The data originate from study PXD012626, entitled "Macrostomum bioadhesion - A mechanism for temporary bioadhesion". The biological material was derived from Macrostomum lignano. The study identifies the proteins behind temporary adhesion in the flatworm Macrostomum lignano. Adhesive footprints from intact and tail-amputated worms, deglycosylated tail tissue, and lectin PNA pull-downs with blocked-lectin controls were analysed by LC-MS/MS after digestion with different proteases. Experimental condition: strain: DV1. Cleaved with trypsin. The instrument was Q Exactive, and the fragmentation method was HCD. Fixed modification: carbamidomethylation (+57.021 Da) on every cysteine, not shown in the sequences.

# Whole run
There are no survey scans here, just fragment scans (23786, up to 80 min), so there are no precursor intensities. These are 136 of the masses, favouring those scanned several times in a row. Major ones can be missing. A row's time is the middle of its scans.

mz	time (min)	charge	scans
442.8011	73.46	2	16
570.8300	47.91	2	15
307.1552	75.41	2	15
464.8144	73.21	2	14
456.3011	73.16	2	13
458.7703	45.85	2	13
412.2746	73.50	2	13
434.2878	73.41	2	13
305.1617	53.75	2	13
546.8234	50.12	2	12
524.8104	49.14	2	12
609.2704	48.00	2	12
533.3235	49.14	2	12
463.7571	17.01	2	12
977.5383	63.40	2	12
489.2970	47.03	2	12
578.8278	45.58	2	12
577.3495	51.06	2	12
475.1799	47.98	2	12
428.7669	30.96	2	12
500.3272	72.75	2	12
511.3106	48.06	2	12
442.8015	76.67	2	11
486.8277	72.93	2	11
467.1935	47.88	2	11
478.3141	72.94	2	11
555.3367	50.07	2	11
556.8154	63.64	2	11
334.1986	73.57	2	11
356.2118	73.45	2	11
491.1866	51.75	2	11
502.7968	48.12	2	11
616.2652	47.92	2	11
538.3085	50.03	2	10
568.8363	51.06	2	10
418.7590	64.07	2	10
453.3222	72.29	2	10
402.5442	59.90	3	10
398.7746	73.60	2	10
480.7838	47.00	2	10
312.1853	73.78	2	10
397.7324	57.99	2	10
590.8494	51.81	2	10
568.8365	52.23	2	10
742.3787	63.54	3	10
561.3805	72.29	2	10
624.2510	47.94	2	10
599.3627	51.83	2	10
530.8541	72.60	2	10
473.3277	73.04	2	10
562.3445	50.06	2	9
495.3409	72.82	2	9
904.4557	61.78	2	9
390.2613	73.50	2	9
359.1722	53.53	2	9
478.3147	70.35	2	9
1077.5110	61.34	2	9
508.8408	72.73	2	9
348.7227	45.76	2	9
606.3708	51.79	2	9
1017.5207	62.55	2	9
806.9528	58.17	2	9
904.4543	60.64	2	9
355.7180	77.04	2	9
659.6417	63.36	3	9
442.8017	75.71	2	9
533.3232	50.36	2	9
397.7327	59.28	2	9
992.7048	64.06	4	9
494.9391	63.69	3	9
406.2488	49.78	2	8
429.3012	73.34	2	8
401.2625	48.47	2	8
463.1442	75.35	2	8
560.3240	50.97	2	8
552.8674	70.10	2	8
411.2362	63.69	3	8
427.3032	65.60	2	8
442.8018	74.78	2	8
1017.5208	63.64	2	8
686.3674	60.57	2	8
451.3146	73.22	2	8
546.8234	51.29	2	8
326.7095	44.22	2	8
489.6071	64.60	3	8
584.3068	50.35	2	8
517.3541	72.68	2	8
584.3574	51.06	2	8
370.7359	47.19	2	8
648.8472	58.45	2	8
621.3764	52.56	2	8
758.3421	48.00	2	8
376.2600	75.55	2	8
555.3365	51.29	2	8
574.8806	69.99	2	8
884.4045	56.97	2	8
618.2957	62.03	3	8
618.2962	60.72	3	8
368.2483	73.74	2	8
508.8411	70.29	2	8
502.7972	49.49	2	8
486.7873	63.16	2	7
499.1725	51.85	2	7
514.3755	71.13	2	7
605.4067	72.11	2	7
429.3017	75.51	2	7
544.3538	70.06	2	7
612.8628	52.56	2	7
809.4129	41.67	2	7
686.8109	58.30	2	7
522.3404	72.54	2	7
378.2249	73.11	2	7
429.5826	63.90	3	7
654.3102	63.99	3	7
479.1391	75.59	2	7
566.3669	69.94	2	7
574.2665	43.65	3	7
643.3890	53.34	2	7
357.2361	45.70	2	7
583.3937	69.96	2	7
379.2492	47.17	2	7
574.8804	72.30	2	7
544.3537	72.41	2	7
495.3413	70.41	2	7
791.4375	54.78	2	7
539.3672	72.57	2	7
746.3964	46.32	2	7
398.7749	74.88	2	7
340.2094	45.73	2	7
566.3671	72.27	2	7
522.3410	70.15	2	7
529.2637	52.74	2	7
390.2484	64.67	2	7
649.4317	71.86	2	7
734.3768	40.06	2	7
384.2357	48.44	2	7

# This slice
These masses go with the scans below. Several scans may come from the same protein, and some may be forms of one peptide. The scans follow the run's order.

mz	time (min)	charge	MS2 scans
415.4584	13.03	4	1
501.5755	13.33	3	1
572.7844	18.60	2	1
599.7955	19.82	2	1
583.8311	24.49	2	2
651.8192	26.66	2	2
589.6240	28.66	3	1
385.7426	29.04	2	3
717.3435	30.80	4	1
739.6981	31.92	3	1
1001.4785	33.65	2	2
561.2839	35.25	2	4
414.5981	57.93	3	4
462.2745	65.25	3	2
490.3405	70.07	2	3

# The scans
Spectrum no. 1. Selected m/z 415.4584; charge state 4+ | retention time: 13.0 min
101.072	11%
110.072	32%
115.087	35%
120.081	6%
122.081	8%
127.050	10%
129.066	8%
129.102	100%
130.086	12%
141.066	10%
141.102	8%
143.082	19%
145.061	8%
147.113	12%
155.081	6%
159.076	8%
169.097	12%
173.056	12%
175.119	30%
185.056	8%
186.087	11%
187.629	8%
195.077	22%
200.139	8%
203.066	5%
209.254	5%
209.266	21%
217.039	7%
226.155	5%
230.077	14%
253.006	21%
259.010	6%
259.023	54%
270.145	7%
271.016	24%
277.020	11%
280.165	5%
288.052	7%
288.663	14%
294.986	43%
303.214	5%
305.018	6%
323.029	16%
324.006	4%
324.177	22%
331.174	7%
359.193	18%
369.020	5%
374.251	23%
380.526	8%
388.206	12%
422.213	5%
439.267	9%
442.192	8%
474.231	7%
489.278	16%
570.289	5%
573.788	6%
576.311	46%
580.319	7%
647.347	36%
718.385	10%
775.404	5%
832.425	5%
Rank 1: AAKPATGDDGGAASDAKR
ID confidence: 0.99
Close rivals: none found
From: cystathionine gamma-lyase (A0A1I8HKR2)
Annotated peaks: 115.09 = a2 | 143.08 = b2 | 175.12 = y1 | 186.09 = internal GGA | 187.63 = y3²⁺ | 230.08 = internal DGG | 270.15 = internal PAT | 303.21 = y2 | 324.18 = y6²⁺ | 374.25 = y3 | 388.21 = y8²⁺ | 439.27 = b5 | 442.19 = internal PATGD | 474.23 = y10²⁺ | 489.28 = y4 | 576.31 = y5 | 647.35 = y6 | 718.39 = y7 | 775.40 = y8 | 832.43 = y9

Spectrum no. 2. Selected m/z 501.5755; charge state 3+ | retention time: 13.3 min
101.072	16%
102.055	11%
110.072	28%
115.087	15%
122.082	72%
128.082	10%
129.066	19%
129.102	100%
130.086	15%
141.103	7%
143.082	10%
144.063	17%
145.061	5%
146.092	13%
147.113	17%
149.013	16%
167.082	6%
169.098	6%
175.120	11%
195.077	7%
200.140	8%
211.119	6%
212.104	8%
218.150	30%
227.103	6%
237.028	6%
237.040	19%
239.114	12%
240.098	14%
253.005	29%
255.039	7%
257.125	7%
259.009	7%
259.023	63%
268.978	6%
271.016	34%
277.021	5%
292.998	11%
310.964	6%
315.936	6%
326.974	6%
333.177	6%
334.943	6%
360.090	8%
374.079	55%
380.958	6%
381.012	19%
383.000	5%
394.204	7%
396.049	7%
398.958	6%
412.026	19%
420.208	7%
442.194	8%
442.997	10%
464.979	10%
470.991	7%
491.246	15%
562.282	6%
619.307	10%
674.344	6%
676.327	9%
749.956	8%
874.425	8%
Relative to scan 1, the neutral mass is about 156.10 Da lighter. Recurring here: that scan's b2. Moved by the same mass: scan 1's y2 to 147.11 (y1 here), y3 to 218.15 (y2 here), y4 to 333.18 (y3 here), y5 to 420.21 (y4 here), y6 to 491.25 (y5 here).
Rank 1: AAKPATGDDGGAASDAK
ID confidence: 0.99
Close rivals: none found
From: cystathionine gamma-lyase (A0A1I8HKR2)
Annotated peaks: 115.09 = a2 | 129.10 = y1-H2O | 130.09 = y1-NH3 | 143.08 = b2 | 147.11 = y1 | 200.14 = y2-H2O | 218.15 = y2 | 333.18 = y3 | 420.21 = y4 | 491.25 = y5 | 562.28 = y6 | 619.31 = y7 | 676.33 = y8

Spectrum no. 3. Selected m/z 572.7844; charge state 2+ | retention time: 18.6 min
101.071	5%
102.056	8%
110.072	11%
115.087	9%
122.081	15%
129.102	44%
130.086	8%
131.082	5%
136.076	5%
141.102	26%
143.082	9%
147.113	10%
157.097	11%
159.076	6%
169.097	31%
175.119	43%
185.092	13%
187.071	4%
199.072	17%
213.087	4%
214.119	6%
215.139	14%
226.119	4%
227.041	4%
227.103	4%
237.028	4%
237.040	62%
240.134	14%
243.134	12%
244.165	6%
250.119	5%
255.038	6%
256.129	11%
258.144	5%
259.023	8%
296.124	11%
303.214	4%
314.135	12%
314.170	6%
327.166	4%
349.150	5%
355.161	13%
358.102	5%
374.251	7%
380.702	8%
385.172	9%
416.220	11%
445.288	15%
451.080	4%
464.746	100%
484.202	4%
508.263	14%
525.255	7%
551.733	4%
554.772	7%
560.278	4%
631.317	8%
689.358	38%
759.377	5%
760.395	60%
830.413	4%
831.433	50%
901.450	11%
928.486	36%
Rank 1: (+42.01)-SSPAADEAAKR
ID confidence: 0.99
Close rivals: none found
From: Aldehyde dehydrogenase (A0A1I8IEZ9)
Annotated peaks: 102.06 = a1 | 115.09 = internal AA-CO | 141.10 = internal PA-CO | 143.08 = internal AA | 157.10 = internal SP-CO | 159.08 = internal AD-CO | 169.10 = internal PA | 175.12 = y1 | 185.09 = internal SP | 187.07 = internal AD | 199.07 = b2-H2O | 240.13 = internal PAA | 256.13 = internal SPA | 296.12 = b3-H2O | 303.21 = y2 | 314.14 = b3 | 327.17 = internal SPAA | 355.16 = internal PAAD | 374.25 = y3 | 380.70 = y7²⁺ | 385.17 = b4 | 416.22 = y8²⁺ | 445.29 = y4 | 464.75 = y9²⁺ | 484.20 = internal PAADE | 508.26 = y10²⁺ | 689.36 = y6 | 760.40 = y7 | 831.43 = y8 | 928.49 = y9

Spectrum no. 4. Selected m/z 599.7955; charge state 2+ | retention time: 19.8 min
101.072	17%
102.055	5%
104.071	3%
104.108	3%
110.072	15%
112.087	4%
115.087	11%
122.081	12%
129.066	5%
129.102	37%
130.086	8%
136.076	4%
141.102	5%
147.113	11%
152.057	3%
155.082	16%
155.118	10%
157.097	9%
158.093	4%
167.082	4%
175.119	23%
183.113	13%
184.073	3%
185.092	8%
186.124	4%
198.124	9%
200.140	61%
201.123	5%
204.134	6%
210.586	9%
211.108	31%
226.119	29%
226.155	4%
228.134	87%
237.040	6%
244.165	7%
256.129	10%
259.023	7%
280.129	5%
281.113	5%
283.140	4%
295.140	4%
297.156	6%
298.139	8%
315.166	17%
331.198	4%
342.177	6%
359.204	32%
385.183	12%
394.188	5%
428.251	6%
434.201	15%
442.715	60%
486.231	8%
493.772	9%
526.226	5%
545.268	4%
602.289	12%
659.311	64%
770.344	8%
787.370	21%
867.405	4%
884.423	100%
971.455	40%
Rank 1: NLSPQGGGEPSR
ID confidence: 0.99
Close rivals: none found
From: superoxide dismutase (A0A1I8HE25)
Annotated peaks: 101.07 = imm. Q | 102.06 = imm. E | 112.09 = imm. R-NH3 | 157.10 = internal SP-CO | 158.09 = y1-NH3 | 167.08 = internal SP-H2O | 175.12 = y1 | 183.11 = internal LS-H2O | 185.09 = internal SP | 198.12 = internal PQ-CO | 200.14 = a2 | 201.12 = internal LS | 211.11 = b2-NH3 | 226.12 = internal PQ | 228.13 = b2 | 283.14 = internal PQG | 297.16 = b3-H2O | 298.14 = b3-NH3 | 315.17 = b3 | 342.18 = y3-NH3 | 359.20 = y3 | 385.18 = y8-H2O²⁺ | 394.19 = y8²⁺ | 434.20 = y9-NH3²⁺ | 442.72 = y9²⁺ | 486.23 = y10²⁺ | 526.23 = internal PQGGGE | 545.27 = y5 | 602.29 = y6 | 659.31 = y7 | 770.34 = y8-NH3 | 787.37 = y8 | 884.42 = y9 | 971.46 = y10

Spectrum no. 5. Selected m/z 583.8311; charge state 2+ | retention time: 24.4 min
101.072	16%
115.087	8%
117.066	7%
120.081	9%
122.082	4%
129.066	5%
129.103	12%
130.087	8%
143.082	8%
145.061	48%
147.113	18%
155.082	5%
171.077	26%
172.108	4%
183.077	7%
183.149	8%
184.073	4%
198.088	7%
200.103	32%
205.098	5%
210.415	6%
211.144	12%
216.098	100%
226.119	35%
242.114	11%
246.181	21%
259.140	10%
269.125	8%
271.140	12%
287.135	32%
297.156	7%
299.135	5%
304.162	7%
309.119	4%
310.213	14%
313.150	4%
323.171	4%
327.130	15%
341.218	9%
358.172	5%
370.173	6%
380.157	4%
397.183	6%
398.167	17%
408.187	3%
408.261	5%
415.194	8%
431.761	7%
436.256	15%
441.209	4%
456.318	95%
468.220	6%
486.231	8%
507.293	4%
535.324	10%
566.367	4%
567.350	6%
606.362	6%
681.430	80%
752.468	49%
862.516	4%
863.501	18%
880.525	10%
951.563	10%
Rank 1: SGAAQAPQPIVK
ID confidence: 0.99
Close rivals: none found
From: superoxide dismutase (A0A1I8HE25)
Annotated peaks: 101.07 = imm. Q | 115.09 = internal AA-CO | 117.07 = a2 | 129.07 = internal GA | 129.10 = y1-H2O | 130.09 = y1-NH3 | 143.08 = internal AA | 145.06 = b2 | 147.11 = y1 | 172.11 = internal AQ-CO | 183.15 = internal PI-CO | 198.09 = b3-H2O | 200.10 = internal AQ | 211.14 = internal PI | 216.10 = b3 | 226.12 = internal PQ | 246.18 = y2 | 259.14 = a4 | 269.13 = b4-H2O | 271.14 = internal AAQ | 287.14 = b4 | 297.16 = internal QAP | 310.21 = internal PIV | 323.17 = internal PQP | 341.22 = y6²⁺ | 397.18 = b5-H2O | 398.17 = b5-NH3 | 415.19 = b5 | 436.26 = internal PQPI | 456.32 = y4 | 468.22 = b6-H2O | 486.23 = b6 | 535.32 = internal PQPIV | 567.35 = y5-NH3 | 681.43 = y6 | 752.47 = y7 | 863.50 = y8-NH3 | 880.53 = y8 | 951.56 = y9

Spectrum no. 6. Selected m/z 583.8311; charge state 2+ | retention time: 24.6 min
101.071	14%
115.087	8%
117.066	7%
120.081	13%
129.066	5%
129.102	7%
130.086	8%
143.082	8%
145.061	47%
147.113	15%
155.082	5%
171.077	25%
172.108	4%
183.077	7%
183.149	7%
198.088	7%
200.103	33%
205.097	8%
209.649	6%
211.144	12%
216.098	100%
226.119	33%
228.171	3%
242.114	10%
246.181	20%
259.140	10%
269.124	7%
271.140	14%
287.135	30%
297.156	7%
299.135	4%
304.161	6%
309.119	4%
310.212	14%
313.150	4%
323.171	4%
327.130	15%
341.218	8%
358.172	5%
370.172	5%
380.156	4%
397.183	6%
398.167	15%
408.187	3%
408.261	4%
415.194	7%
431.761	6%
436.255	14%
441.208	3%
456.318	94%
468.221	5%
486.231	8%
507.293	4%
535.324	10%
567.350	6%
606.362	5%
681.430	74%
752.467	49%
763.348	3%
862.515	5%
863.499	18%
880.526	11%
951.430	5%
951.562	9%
The same precursor as scan 5 and at about the same time. The peaks in common include that scan's y1, y2, y4, y6, y6²⁺, y7, y8 and y9.
Rank 1: SGAAQAPQPIVK
ID confidence: 0.99
Close rivals: none found
From: superoxide dismutase (A0A1I8HE25)
Annotated peaks: 101.07 = imm. Q | 115.09 = internal AA-CO | 117.07 = a2 | 129.07 = internal GA | 129.10 = y1-H2O | 130.09 = y1-NH3 | 143.08 = internal AA | 145.06 = b2 | 147.11 = y1 | 172.11 = internal AQ-CO | 183.15 = internal PI-CO | 198.09 = b3-H2O | 200.10 = internal AQ | 211.14 = internal PI | 216.10 = b3 | 226.12 = internal PQ | 228.17 = y2-H2O | 246.18 = y2 | 259.14 = a4 | 269.12 = b4-H2O | 271.14 = internal AAQ | 287.14 = b4 | 297.16 = internal QAP | 310.21 = internal PIV | 323.17 = internal PQP | 341.22 = y6²⁺ | 397.18 = b5-H2O | 398.17 = b5-NH3 | 415.19 = b5 | 436.26 = internal PQPI | 456.32 = y4 | 468.22 = b6-H2O | 486.23 = b6 | 535.32 = internal PQPIV | 567.35 = y5-NH3 | 681.43 = y6 | 752.47 = y7 | 863.50 = y8-NH3 | 880.53 = y8 | 951.56 = y9

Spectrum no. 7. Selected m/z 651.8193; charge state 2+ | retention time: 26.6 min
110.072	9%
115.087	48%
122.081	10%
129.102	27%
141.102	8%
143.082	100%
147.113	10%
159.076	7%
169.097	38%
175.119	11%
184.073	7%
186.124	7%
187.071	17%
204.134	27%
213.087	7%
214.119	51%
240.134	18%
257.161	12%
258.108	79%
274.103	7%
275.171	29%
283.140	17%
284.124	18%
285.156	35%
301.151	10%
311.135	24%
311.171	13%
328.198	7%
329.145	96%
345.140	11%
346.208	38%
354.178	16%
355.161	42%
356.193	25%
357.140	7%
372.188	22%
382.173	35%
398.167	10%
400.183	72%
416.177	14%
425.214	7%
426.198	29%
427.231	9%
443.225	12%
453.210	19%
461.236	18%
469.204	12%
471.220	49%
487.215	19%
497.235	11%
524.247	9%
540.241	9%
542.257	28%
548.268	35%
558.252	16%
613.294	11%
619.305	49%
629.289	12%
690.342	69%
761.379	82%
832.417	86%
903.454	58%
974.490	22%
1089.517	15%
Rank 1: AAADAAAAAASDAAGK
ID confidence: 0.99
Close rivals: none found
From: 40S ribosomal protein S8 (BOX15_Mlig003328g1, A0A267G1U1)
Annotated peaks: 115.09 = a2 | 129.10 = y1-H2O | 143.08 = b2 | 147.11 = y1 | 159.08 = internal AS | 186.12 = a3 | 187.07 = internal AD | 204.13 = y2 | 214.12 = b3 | 257.16 = y3-H2O | 258.11 = internal AAD | 274.10 = internal ASD | 275.17 = y3 | 285.16 = internal AAAA | 301.15 = a4 | 311.14 = b4-H2O | 328.20 = y4-H2O | 329.15 = b4 | 345.14 = internal AASD | 346.21 = y4 | 372.19 = y9-H2O²⁺ | 382.17 = b5-H2O | 400.18 = b5 | 443.23 = y5-H2O | 453.21 = b6-H2O | 461.24 = y5 | 471.22 = b6 | 524.25 = b7-H2O | 542.26 = b7 | 548.27 = y6 | 613.29 = b8 | 619.31 = y7 | 690.34 = y8 | 761.38 = y9 | 832.42 = y10 | 903.45 = y11 | 974.49 = y12 | 1089.52 = y13

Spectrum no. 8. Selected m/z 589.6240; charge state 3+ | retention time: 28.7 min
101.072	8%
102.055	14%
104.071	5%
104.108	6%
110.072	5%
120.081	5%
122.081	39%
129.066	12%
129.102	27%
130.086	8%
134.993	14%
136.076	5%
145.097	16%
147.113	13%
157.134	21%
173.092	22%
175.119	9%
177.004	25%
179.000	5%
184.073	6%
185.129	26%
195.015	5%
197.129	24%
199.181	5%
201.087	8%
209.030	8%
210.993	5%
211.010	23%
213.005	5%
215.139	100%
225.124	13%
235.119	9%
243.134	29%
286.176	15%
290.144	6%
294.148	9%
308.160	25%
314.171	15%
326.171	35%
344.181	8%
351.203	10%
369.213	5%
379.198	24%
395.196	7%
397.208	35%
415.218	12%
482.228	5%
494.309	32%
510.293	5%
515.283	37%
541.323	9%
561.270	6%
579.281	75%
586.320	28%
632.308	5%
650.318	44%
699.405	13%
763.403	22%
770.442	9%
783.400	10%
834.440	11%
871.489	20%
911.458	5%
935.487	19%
Rank 1: LAEIEGAGDGASSDPHLK
ID confidence: 0.90
Close rivals: none found
From: Uncharacterized protein (BOX15_Mlig018197g2, A0A267DRF1)
Annotated peaks: 102.06 = imm. E | 110.07 = imm. H | 129.10 = y1-H2O | 130.09 = y1-NH3 | 147.11 = y1 | 157.13 = a2 | 185.13 = b2 | 286.18 = a3 | 314.17 = b3 | 494.31 = y4 | 783.40 = y7 | 911.46 = y9
Likely also present: EITALAPSTM(+15.99)K, 2+, precursor 589.31. Ions: 243.13 = b2 | 294.15 = y2 | 344.18 = b3 | 395.20 = y3 | 415.22 = b4 | 482.23 = y4 | 579.28 = y5 | 650.32 = y6 | 763.40 = y7 | 834.44 = y8 | 935.49 = y9

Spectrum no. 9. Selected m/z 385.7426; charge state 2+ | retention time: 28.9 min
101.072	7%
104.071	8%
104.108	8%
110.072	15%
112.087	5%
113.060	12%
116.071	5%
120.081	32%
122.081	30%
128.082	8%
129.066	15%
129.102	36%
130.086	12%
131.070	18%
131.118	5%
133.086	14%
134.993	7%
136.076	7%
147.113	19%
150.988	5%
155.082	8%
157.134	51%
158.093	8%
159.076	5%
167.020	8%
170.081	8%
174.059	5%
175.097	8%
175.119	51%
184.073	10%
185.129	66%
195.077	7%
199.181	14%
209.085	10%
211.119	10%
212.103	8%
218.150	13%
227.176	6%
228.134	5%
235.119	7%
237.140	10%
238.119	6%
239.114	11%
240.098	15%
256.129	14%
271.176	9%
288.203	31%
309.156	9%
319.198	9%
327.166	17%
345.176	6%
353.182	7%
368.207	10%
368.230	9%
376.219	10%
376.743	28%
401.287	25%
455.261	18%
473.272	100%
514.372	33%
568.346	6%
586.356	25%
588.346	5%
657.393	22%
Rank 1: IALPGTAK
ID confidence: 0.99
Close rivals: none found
From: 40S ribosomal protein S8 (BOX15_Mlig003328g1, A0A267G1U1)
Annotated peaks: 129.10 = y1-H2O | 130.09 = y1-NH3 | 147.11 = y1 | 157.13 = a2 | 185.13 = b2 | 218.15 = y2 | 228.13 = y5-H2O²⁺ | 237.14 = y5²⁺ | 238.12 = internal PGT-H2O | 256.13 = internal PGT | 319.20 = y3 | 327.17 = internal PGTA | 376.22 = y4 | 455.26 = y5-H2O | 473.27 = y5 | 568.35 = y6-H2O | 586.36 = y6 | 657.39 = y7

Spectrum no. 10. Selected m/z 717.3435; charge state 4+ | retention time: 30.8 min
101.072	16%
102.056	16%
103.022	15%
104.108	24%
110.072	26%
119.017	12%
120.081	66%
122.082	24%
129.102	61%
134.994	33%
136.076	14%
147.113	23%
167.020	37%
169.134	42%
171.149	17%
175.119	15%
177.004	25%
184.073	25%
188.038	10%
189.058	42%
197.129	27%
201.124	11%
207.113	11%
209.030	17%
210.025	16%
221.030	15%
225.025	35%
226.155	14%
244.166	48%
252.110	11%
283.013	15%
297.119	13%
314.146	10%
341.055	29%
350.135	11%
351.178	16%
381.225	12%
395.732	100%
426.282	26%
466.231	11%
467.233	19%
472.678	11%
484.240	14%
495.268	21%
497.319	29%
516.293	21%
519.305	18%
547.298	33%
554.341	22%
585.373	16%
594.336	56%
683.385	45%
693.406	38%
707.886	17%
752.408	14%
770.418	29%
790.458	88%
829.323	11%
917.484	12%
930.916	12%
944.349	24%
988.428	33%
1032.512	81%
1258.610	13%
Rank 1: RVAVAGESFDPEKEDDDDTPVVNHPK
ID confidence: 0.99
Close rivals: none found
From: cAMP-dependent protein kinase type II regulatory subunit (BOX15_Mlig011871g1, A0A267DR91)
Annotated peaks: 102.06 = imm. E | 110.07 = imm. H | 120.08 = b2-NH3²⁺ | 129.10 = y1-H2O | 147.11 = y1 | 169.13 = internal PV-CO | 197.13 = internal PV | 226.16 = y2-H2O | 244.17 = y2 | 252.11 = internal NH | 350.14 = internal SFD | 351.18 = internal VNH | 381.23 = y3 | 395.73 = y7²⁺ | 426.28 = b4 | 484.24 = internal PEKE | 495.27 = y4 | 497.32 = b5 | 547.30 = internal PVVNH | 554.34 = b6 | 594.34 = y5 | 683.39 = b7 | 693.41 = y6 | 752.41 = b8-H2O | 770.42 = b8 | 790.46 = y7 | 917.48 = b9 | 930.92 = b17²⁺ | 988.43 = b18²⁺ | 1032.51 = b10 | 1258.61 = b12

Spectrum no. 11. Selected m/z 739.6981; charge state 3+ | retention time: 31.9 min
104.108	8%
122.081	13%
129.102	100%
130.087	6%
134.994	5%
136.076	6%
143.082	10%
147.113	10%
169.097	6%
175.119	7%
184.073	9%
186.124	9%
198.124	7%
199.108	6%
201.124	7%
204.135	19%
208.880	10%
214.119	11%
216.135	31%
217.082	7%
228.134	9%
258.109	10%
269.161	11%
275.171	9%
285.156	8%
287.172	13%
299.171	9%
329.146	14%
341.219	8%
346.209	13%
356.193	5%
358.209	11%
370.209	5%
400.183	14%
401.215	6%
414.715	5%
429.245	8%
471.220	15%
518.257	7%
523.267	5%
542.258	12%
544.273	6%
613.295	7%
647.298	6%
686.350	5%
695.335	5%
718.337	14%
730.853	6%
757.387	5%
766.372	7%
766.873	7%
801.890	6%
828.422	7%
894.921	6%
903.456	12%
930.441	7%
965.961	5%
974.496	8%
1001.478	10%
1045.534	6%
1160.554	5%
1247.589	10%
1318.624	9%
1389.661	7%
Against scan 7, this peptide measures about 914.45 Da heavier. Recurring here: that scan's y1, y2, y3 and y4.
Rank 1: SKAAADAAAAAASDAAGKAEGDAAGK
ID confidence: 0.99
Close rivals: none found
From: 40S ribosomal protein S8 (BOX15_Mlig003328g1, A0A267G1U1)
Annotated peaks: 129.10 = y1-H2O | 130.09 = y1-NH3 | 143.08 = internal AA | 147.11 = y1 | 186.12 = y2-H2O | 198.12 = b2-H2O | 199.11 = b2-NH3 | 204.14 = y2 | 214.12 = internal AAA | 216.14 = b2 | 258.11 = internal AAD | 269.16 = b3-H2O | 275.17 = y3 | 285.16 = internal AAAA | 287.17 = b3 | 329.15 = internal AAAD | 346.21 = y4 | 358.21 = b4 | 414.72 = b10²⁺ | 429.25 = b5 | 518.26 = y6 | 523.27 = y12²⁺ | 544.27 = b6 | 613.30 = b15-H2O²⁺ | 647.30 = y7 | 686.35 = b8 | 695.34 = y16²⁺ | 718.34 = y8 | 730.85 = y17²⁺ | 757.39 = b9 | 766.37 = y18²⁺ | 766.87 = y18²⁺+i | 801.89 = y19²⁺ | 828.42 = b10 | 894.92 = y21²⁺ | 903.46 = y10 | 930.44 = y22²⁺ | 965.96 = y23²⁺ | 974.50 = y11 | 1001.48 = y24²⁺ | 1045.53 = y12 | 1160.55 = y13 | 1247.59 = y14 | 1318.62 = y15 | 1389.66 = y16

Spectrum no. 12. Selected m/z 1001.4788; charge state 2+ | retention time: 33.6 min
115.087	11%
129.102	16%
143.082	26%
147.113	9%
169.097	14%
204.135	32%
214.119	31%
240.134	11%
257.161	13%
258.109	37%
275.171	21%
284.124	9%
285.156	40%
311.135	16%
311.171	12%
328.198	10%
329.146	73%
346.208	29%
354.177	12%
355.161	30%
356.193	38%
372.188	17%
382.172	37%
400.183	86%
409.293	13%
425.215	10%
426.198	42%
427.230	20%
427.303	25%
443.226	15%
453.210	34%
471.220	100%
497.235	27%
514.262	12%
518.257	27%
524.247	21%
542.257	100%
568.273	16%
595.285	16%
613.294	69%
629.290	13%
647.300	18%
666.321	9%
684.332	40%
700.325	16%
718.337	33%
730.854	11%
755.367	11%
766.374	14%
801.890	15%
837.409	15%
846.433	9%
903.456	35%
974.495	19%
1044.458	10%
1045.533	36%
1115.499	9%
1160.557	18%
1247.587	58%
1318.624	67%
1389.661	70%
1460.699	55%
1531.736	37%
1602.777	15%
Compared with scan 11, this peptide measures about 215.13 Da lighter. Shared peaks include that scan's y12, y13, y14, y15, y16, y17²⁺, y18²⁺ and y19²⁺. Moved by the same mass: scan 11's b4 to 143.08 (b2 here), b5 to 214.12 (b3 here), b6 to 329.15 (b4 here), b8 to 471.22 (b6 here), b9 to 542.26 (b7 here).
Rank 1: AAADAAAAAASDAAGKAEGDAAGK
ID confidence: 0.99
Close rivals: none found
From: 40S ribosomal protein S8 (BOX15_Mlig003328g1, A0A267G1U1)
Annotated peaks: 115.09 = a2 | 129.10 = y1-H2O | 143.08 = b2 | 147.11 = y1 | 204.14 = y2 | 214.12 = b3 | 257.16 = y3-H2O | 258.11 = internal AAD | 275.17 = y3 | 285.16 = internal AAAA | 311.14 = b4-H2O | 328.20 = y4-H2O | 329.15 = b4 | 346.21 = y4 | 372.19 = a5 | 382.17 = b5-H2O | 400.18 = b5 | 443.23 = y5-H2O | 453.21 = b6-H2O | 471.22 = b6 | 514.26 = y12-H2O²⁺ | 518.26 = y6 | 524.25 = b7-H2O | 542.26 = b7 | 595.29 = b8-H2O | 613.29 = b8 | 629.29 = y7-H2O | 647.30 = y7 | 666.32 = b9-H2O | 684.33 = b9 | 700.33 = y8-H2O | 718.34 = y8 | 730.85 = y17²⁺ | 755.37 = b10 | 766.37 = y18²⁺ | 801.89 = y19²⁺ | 837.41 = y20²⁺ | 846.43 = y9 | 903.46 = y10 | 974.50 = y11 | 1045.53 = y12 | 1160.56 = y13 | 1247.59 = y14 | 1318.62 = y15 | 1389.66 = y16 | 1460.70 = y17 | 1531.74 = y18 | 1602.78 = y19

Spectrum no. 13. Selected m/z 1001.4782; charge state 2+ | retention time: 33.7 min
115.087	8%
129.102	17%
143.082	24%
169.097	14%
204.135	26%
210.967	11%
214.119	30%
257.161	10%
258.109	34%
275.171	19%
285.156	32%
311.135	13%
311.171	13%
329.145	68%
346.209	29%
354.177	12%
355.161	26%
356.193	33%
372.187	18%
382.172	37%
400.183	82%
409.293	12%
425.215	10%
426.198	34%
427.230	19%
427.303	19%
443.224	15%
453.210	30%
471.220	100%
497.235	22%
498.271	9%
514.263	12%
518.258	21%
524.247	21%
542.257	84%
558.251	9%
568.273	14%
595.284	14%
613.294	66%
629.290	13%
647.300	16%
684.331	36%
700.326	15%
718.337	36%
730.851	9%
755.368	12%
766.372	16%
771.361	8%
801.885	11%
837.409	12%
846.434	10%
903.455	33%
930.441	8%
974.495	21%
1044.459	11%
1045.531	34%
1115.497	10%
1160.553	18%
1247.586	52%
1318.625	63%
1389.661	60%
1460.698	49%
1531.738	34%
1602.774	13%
Same precursor as scan 12 and at about the same time. The peaks in common include that scan's y16, y17, y17²⁺, y18, y18²⁺, y19, y19²⁺ and y20²⁺.
Rank 1: AAADAAAAAASDAAGKAEGDAAGK
ID confidence: 0.99
Close rivals: none found
From: 40S ribosomal protein S8 (BOX15_Mlig003328g1, A0A267G1U1)
Annotated peaks: 115.09 = a2 | 129.10 = y1-H2O | 143.08 = b2 | 204.14 = y2 | 214.12 = b3 | 257.16 = y3-H2O | 258.11 = internal AAD | 275.17 = y3 | 285.16 = internal AAAA | 311.14 = b4-H2O | 329.15 = b4 | 346.21 = y4 | 372.19 = a5 | 382.17 = b5-H2O | 400.18 = b5 | 443.22 = y5-H2O | 453.21 = b6-H2O | 471.22 = b6 | 514.26 = y12-H2O²⁺ | 518.26 = y6 | 524.25 = b7-H2O | 542.26 = b7 | 595.28 = b8-H2O | 613.29 = b8 | 629.29 = y7-H2O | 647.30 = y7 | 684.33 = b9 | 700.33 = y8-H2O | 718.34 = y8 | 730.85 = y17²⁺ | 755.37 = b10 | 766.37 = y18²⁺ | 771.36 = b19²⁺ | 801.89 = y19²⁺ | 837.41 = y20²⁺ | 846.43 = y9 | 903.46 = y10 | 930.44 = y22²⁺ | 974.50 = y11 | 1045.53 = y12 | 1160.55 = y13 | 1247.59 = y14 | 1318.63 = y15 | 1389.66 = y16 | 1460.70 = y17 | 1531.74 = y18 | 1602.77 = y19

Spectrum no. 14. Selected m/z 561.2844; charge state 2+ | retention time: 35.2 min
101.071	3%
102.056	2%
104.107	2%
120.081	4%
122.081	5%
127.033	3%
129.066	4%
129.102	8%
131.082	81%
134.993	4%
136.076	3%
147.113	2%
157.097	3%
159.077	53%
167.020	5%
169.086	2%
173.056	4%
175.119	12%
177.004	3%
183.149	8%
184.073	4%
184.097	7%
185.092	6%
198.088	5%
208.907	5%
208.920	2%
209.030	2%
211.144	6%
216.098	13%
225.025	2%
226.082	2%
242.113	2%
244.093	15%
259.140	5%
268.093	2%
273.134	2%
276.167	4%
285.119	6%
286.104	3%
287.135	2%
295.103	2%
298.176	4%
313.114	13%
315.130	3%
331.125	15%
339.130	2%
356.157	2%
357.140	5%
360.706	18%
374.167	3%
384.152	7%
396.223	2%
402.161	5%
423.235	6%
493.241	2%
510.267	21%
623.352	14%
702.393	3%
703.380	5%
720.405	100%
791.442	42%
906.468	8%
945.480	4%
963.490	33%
Rank 1: SAGDAPLSFTR
ID confidence: 0.99
Close rivals: none found
From: 40S ribosomal protein S8 (BOX15_Mlig003328g1, A0A267G1U1)
Annotated peaks: 101.07 = internal AG-CO | 120.08 = imm. F | 129.07 = internal AG | 131.08 = a2 | 159.08 = b2 | 173.06 = internal GD | 175.12 = y1 | 183.15 = internal PL-CO | 198.09 = b3-H2O | 211.14 = internal PL | 216.10 = b3 | 244.09 = internal AGD | 259.14 = y2-NH3 | 276.17 = y2 | 298.18 = internal PLS | 313.11 = b4-H2O | 315.13 = internal AGDA | 331.13 = b4 | 360.71 = y6²⁺ | 374.17 = a5 | 384.15 = b5-H2O | 396.22 = y7²⁺ | 402.16 = b5 | 423.24 = y3 | 493.24 = y4-NH3 | 510.27 = y4 | 623.35 = y5 | 702.39 = y6-H2O | 703.38 = y6-NH3 | 720.41 = y6 | 791.44 = y7 | 906.47 = y8 | 945.48 = y9-H2O | 963.49 = y9

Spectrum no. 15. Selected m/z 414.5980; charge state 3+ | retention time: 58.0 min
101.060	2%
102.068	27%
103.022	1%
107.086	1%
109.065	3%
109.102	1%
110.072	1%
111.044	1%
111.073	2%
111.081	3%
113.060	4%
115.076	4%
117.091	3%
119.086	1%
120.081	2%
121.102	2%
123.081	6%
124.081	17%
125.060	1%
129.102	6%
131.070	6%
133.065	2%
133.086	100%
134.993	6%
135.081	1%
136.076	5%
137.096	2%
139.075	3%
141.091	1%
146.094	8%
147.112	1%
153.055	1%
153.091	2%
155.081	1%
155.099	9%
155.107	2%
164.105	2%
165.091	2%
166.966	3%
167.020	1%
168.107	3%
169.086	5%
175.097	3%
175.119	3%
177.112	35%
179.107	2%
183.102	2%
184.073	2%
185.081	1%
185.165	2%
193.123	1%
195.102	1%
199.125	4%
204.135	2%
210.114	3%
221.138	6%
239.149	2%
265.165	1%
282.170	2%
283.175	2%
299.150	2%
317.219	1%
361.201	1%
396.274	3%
Rank 1: unassigned

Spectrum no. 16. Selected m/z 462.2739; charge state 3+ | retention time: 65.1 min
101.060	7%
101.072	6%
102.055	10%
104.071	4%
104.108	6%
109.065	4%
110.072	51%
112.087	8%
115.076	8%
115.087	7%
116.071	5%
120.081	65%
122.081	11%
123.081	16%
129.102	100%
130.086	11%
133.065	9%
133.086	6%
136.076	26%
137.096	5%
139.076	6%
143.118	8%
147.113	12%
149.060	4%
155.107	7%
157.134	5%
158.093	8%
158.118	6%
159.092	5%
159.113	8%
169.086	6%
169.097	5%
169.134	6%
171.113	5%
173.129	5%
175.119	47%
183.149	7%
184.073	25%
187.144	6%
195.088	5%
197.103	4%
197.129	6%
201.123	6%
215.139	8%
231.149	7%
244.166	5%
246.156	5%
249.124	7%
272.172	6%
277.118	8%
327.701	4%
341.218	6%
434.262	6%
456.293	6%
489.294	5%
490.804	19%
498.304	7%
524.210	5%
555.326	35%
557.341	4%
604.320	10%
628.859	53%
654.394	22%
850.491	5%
Rank 1: KFELGRPPALTR
ID confidence: 0.99
Close rivals: none found
From: 40S ribosomal protein S8 (BOX15_Mlig003328g1, A0A267G1U1)
Annotated peaks: 102.06 = imm. E | 112.09 = imm. R-NH3 | 120.08 = imm. F | 158.09 = y1-NH3 | 175.12 = y1 | 327.70 = y6²⁺ | 434.26 = y8²⁺ | 490.80 = y9²⁺ | 555.33 = b10²⁺ | 557.34 = y5 | 628.86 = y11²⁺ | 654.39 = y6 | 850.49 = y8-NH3

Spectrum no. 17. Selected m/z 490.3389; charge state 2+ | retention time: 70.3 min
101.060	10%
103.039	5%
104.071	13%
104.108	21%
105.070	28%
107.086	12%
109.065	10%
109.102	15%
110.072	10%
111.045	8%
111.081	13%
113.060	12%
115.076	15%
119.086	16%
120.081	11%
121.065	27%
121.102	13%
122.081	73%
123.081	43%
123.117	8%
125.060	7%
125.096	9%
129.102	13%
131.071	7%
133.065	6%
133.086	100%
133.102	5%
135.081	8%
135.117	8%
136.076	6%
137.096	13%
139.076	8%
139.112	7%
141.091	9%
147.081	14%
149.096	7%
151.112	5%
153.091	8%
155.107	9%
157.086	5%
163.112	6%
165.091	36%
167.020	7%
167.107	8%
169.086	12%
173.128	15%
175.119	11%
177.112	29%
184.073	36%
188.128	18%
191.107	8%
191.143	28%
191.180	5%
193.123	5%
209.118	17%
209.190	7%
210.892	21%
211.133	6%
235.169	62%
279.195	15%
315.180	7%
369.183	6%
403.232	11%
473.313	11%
Rank 1: no peptide assigned

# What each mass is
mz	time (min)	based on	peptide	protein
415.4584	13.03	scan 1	AAKPATGDDGGAASDAKR	cystathionine gamma-lyase (A0A1I8HKR2)
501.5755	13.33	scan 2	AAKPATGDDGGAASDAK	cystathionine gamma-lyase (A0A1I8HKR2)
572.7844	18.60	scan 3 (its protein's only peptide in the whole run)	(+42.01)-SSPAADEAAKR	Aldehyde dehydrogenase (A0A1I8IEZ9) (rests on one peptide)
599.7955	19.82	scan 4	NLSPQGGGEPSR	superoxide dismutase (A0A1I8HE25)
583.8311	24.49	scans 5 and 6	SGAAQAPQPIVK	superoxide dismutase (A0A1I8HE25)
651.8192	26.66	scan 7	AAADAAAAAASDAAGK	40S ribosomal protein S8 (A0A267G1U1)
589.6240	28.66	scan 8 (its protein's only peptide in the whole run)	LAEIEGAGDGASSDPHLK	Uncharacterized protein (A0A267DRF1) (rests on one peptide)
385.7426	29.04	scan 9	IALPGTAK	40S ribosomal protein S8 (A0A267G1U1)
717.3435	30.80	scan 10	RVAVAGESFDPEKEDDDDTPVVNHPK	cAMP-dependent protein kinase type II regulatory subunit (A0A267DR91)
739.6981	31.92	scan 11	SKAAADAAAAAASDAAGKAEGDAAGK	40S ribosomal protein S8 (A0A267G1U1)
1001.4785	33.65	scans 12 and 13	AAADAAAAAASDAAGKAEGDAAGK	40S ribosomal protein S8 (A0A267G1U1)
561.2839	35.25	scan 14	SAGDAPLSFTR	40S ribosomal protein S8 (A0A267G1U1)
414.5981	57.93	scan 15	unlabelled	-
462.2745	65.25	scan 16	KFELGRPPALTR	40S ribosomal protein S8 (A0A267G1U1)
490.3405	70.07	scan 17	unlabelled	-

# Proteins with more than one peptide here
- Scans 1 and 2: 2 peptides of cystathionine gamma-lyase (A0A1I8HKR2). These scans cover residues 399-416 of its 424 residues.
- Scans 4, 5 and 6: 2 peptides of superoxide dismutase (A0A1I8HE25). These scans cover residues 123-134 and 213-224 of its 432 residues.
- Scans 7, 9, 11, 12, 13, 14 and 16: 6 peptides of 40S ribosomal protein S8 (BOX15_Mlig003328g1, A0A267G1U1). These scans cover residues 23-42 and 130-166 of its 233 residues.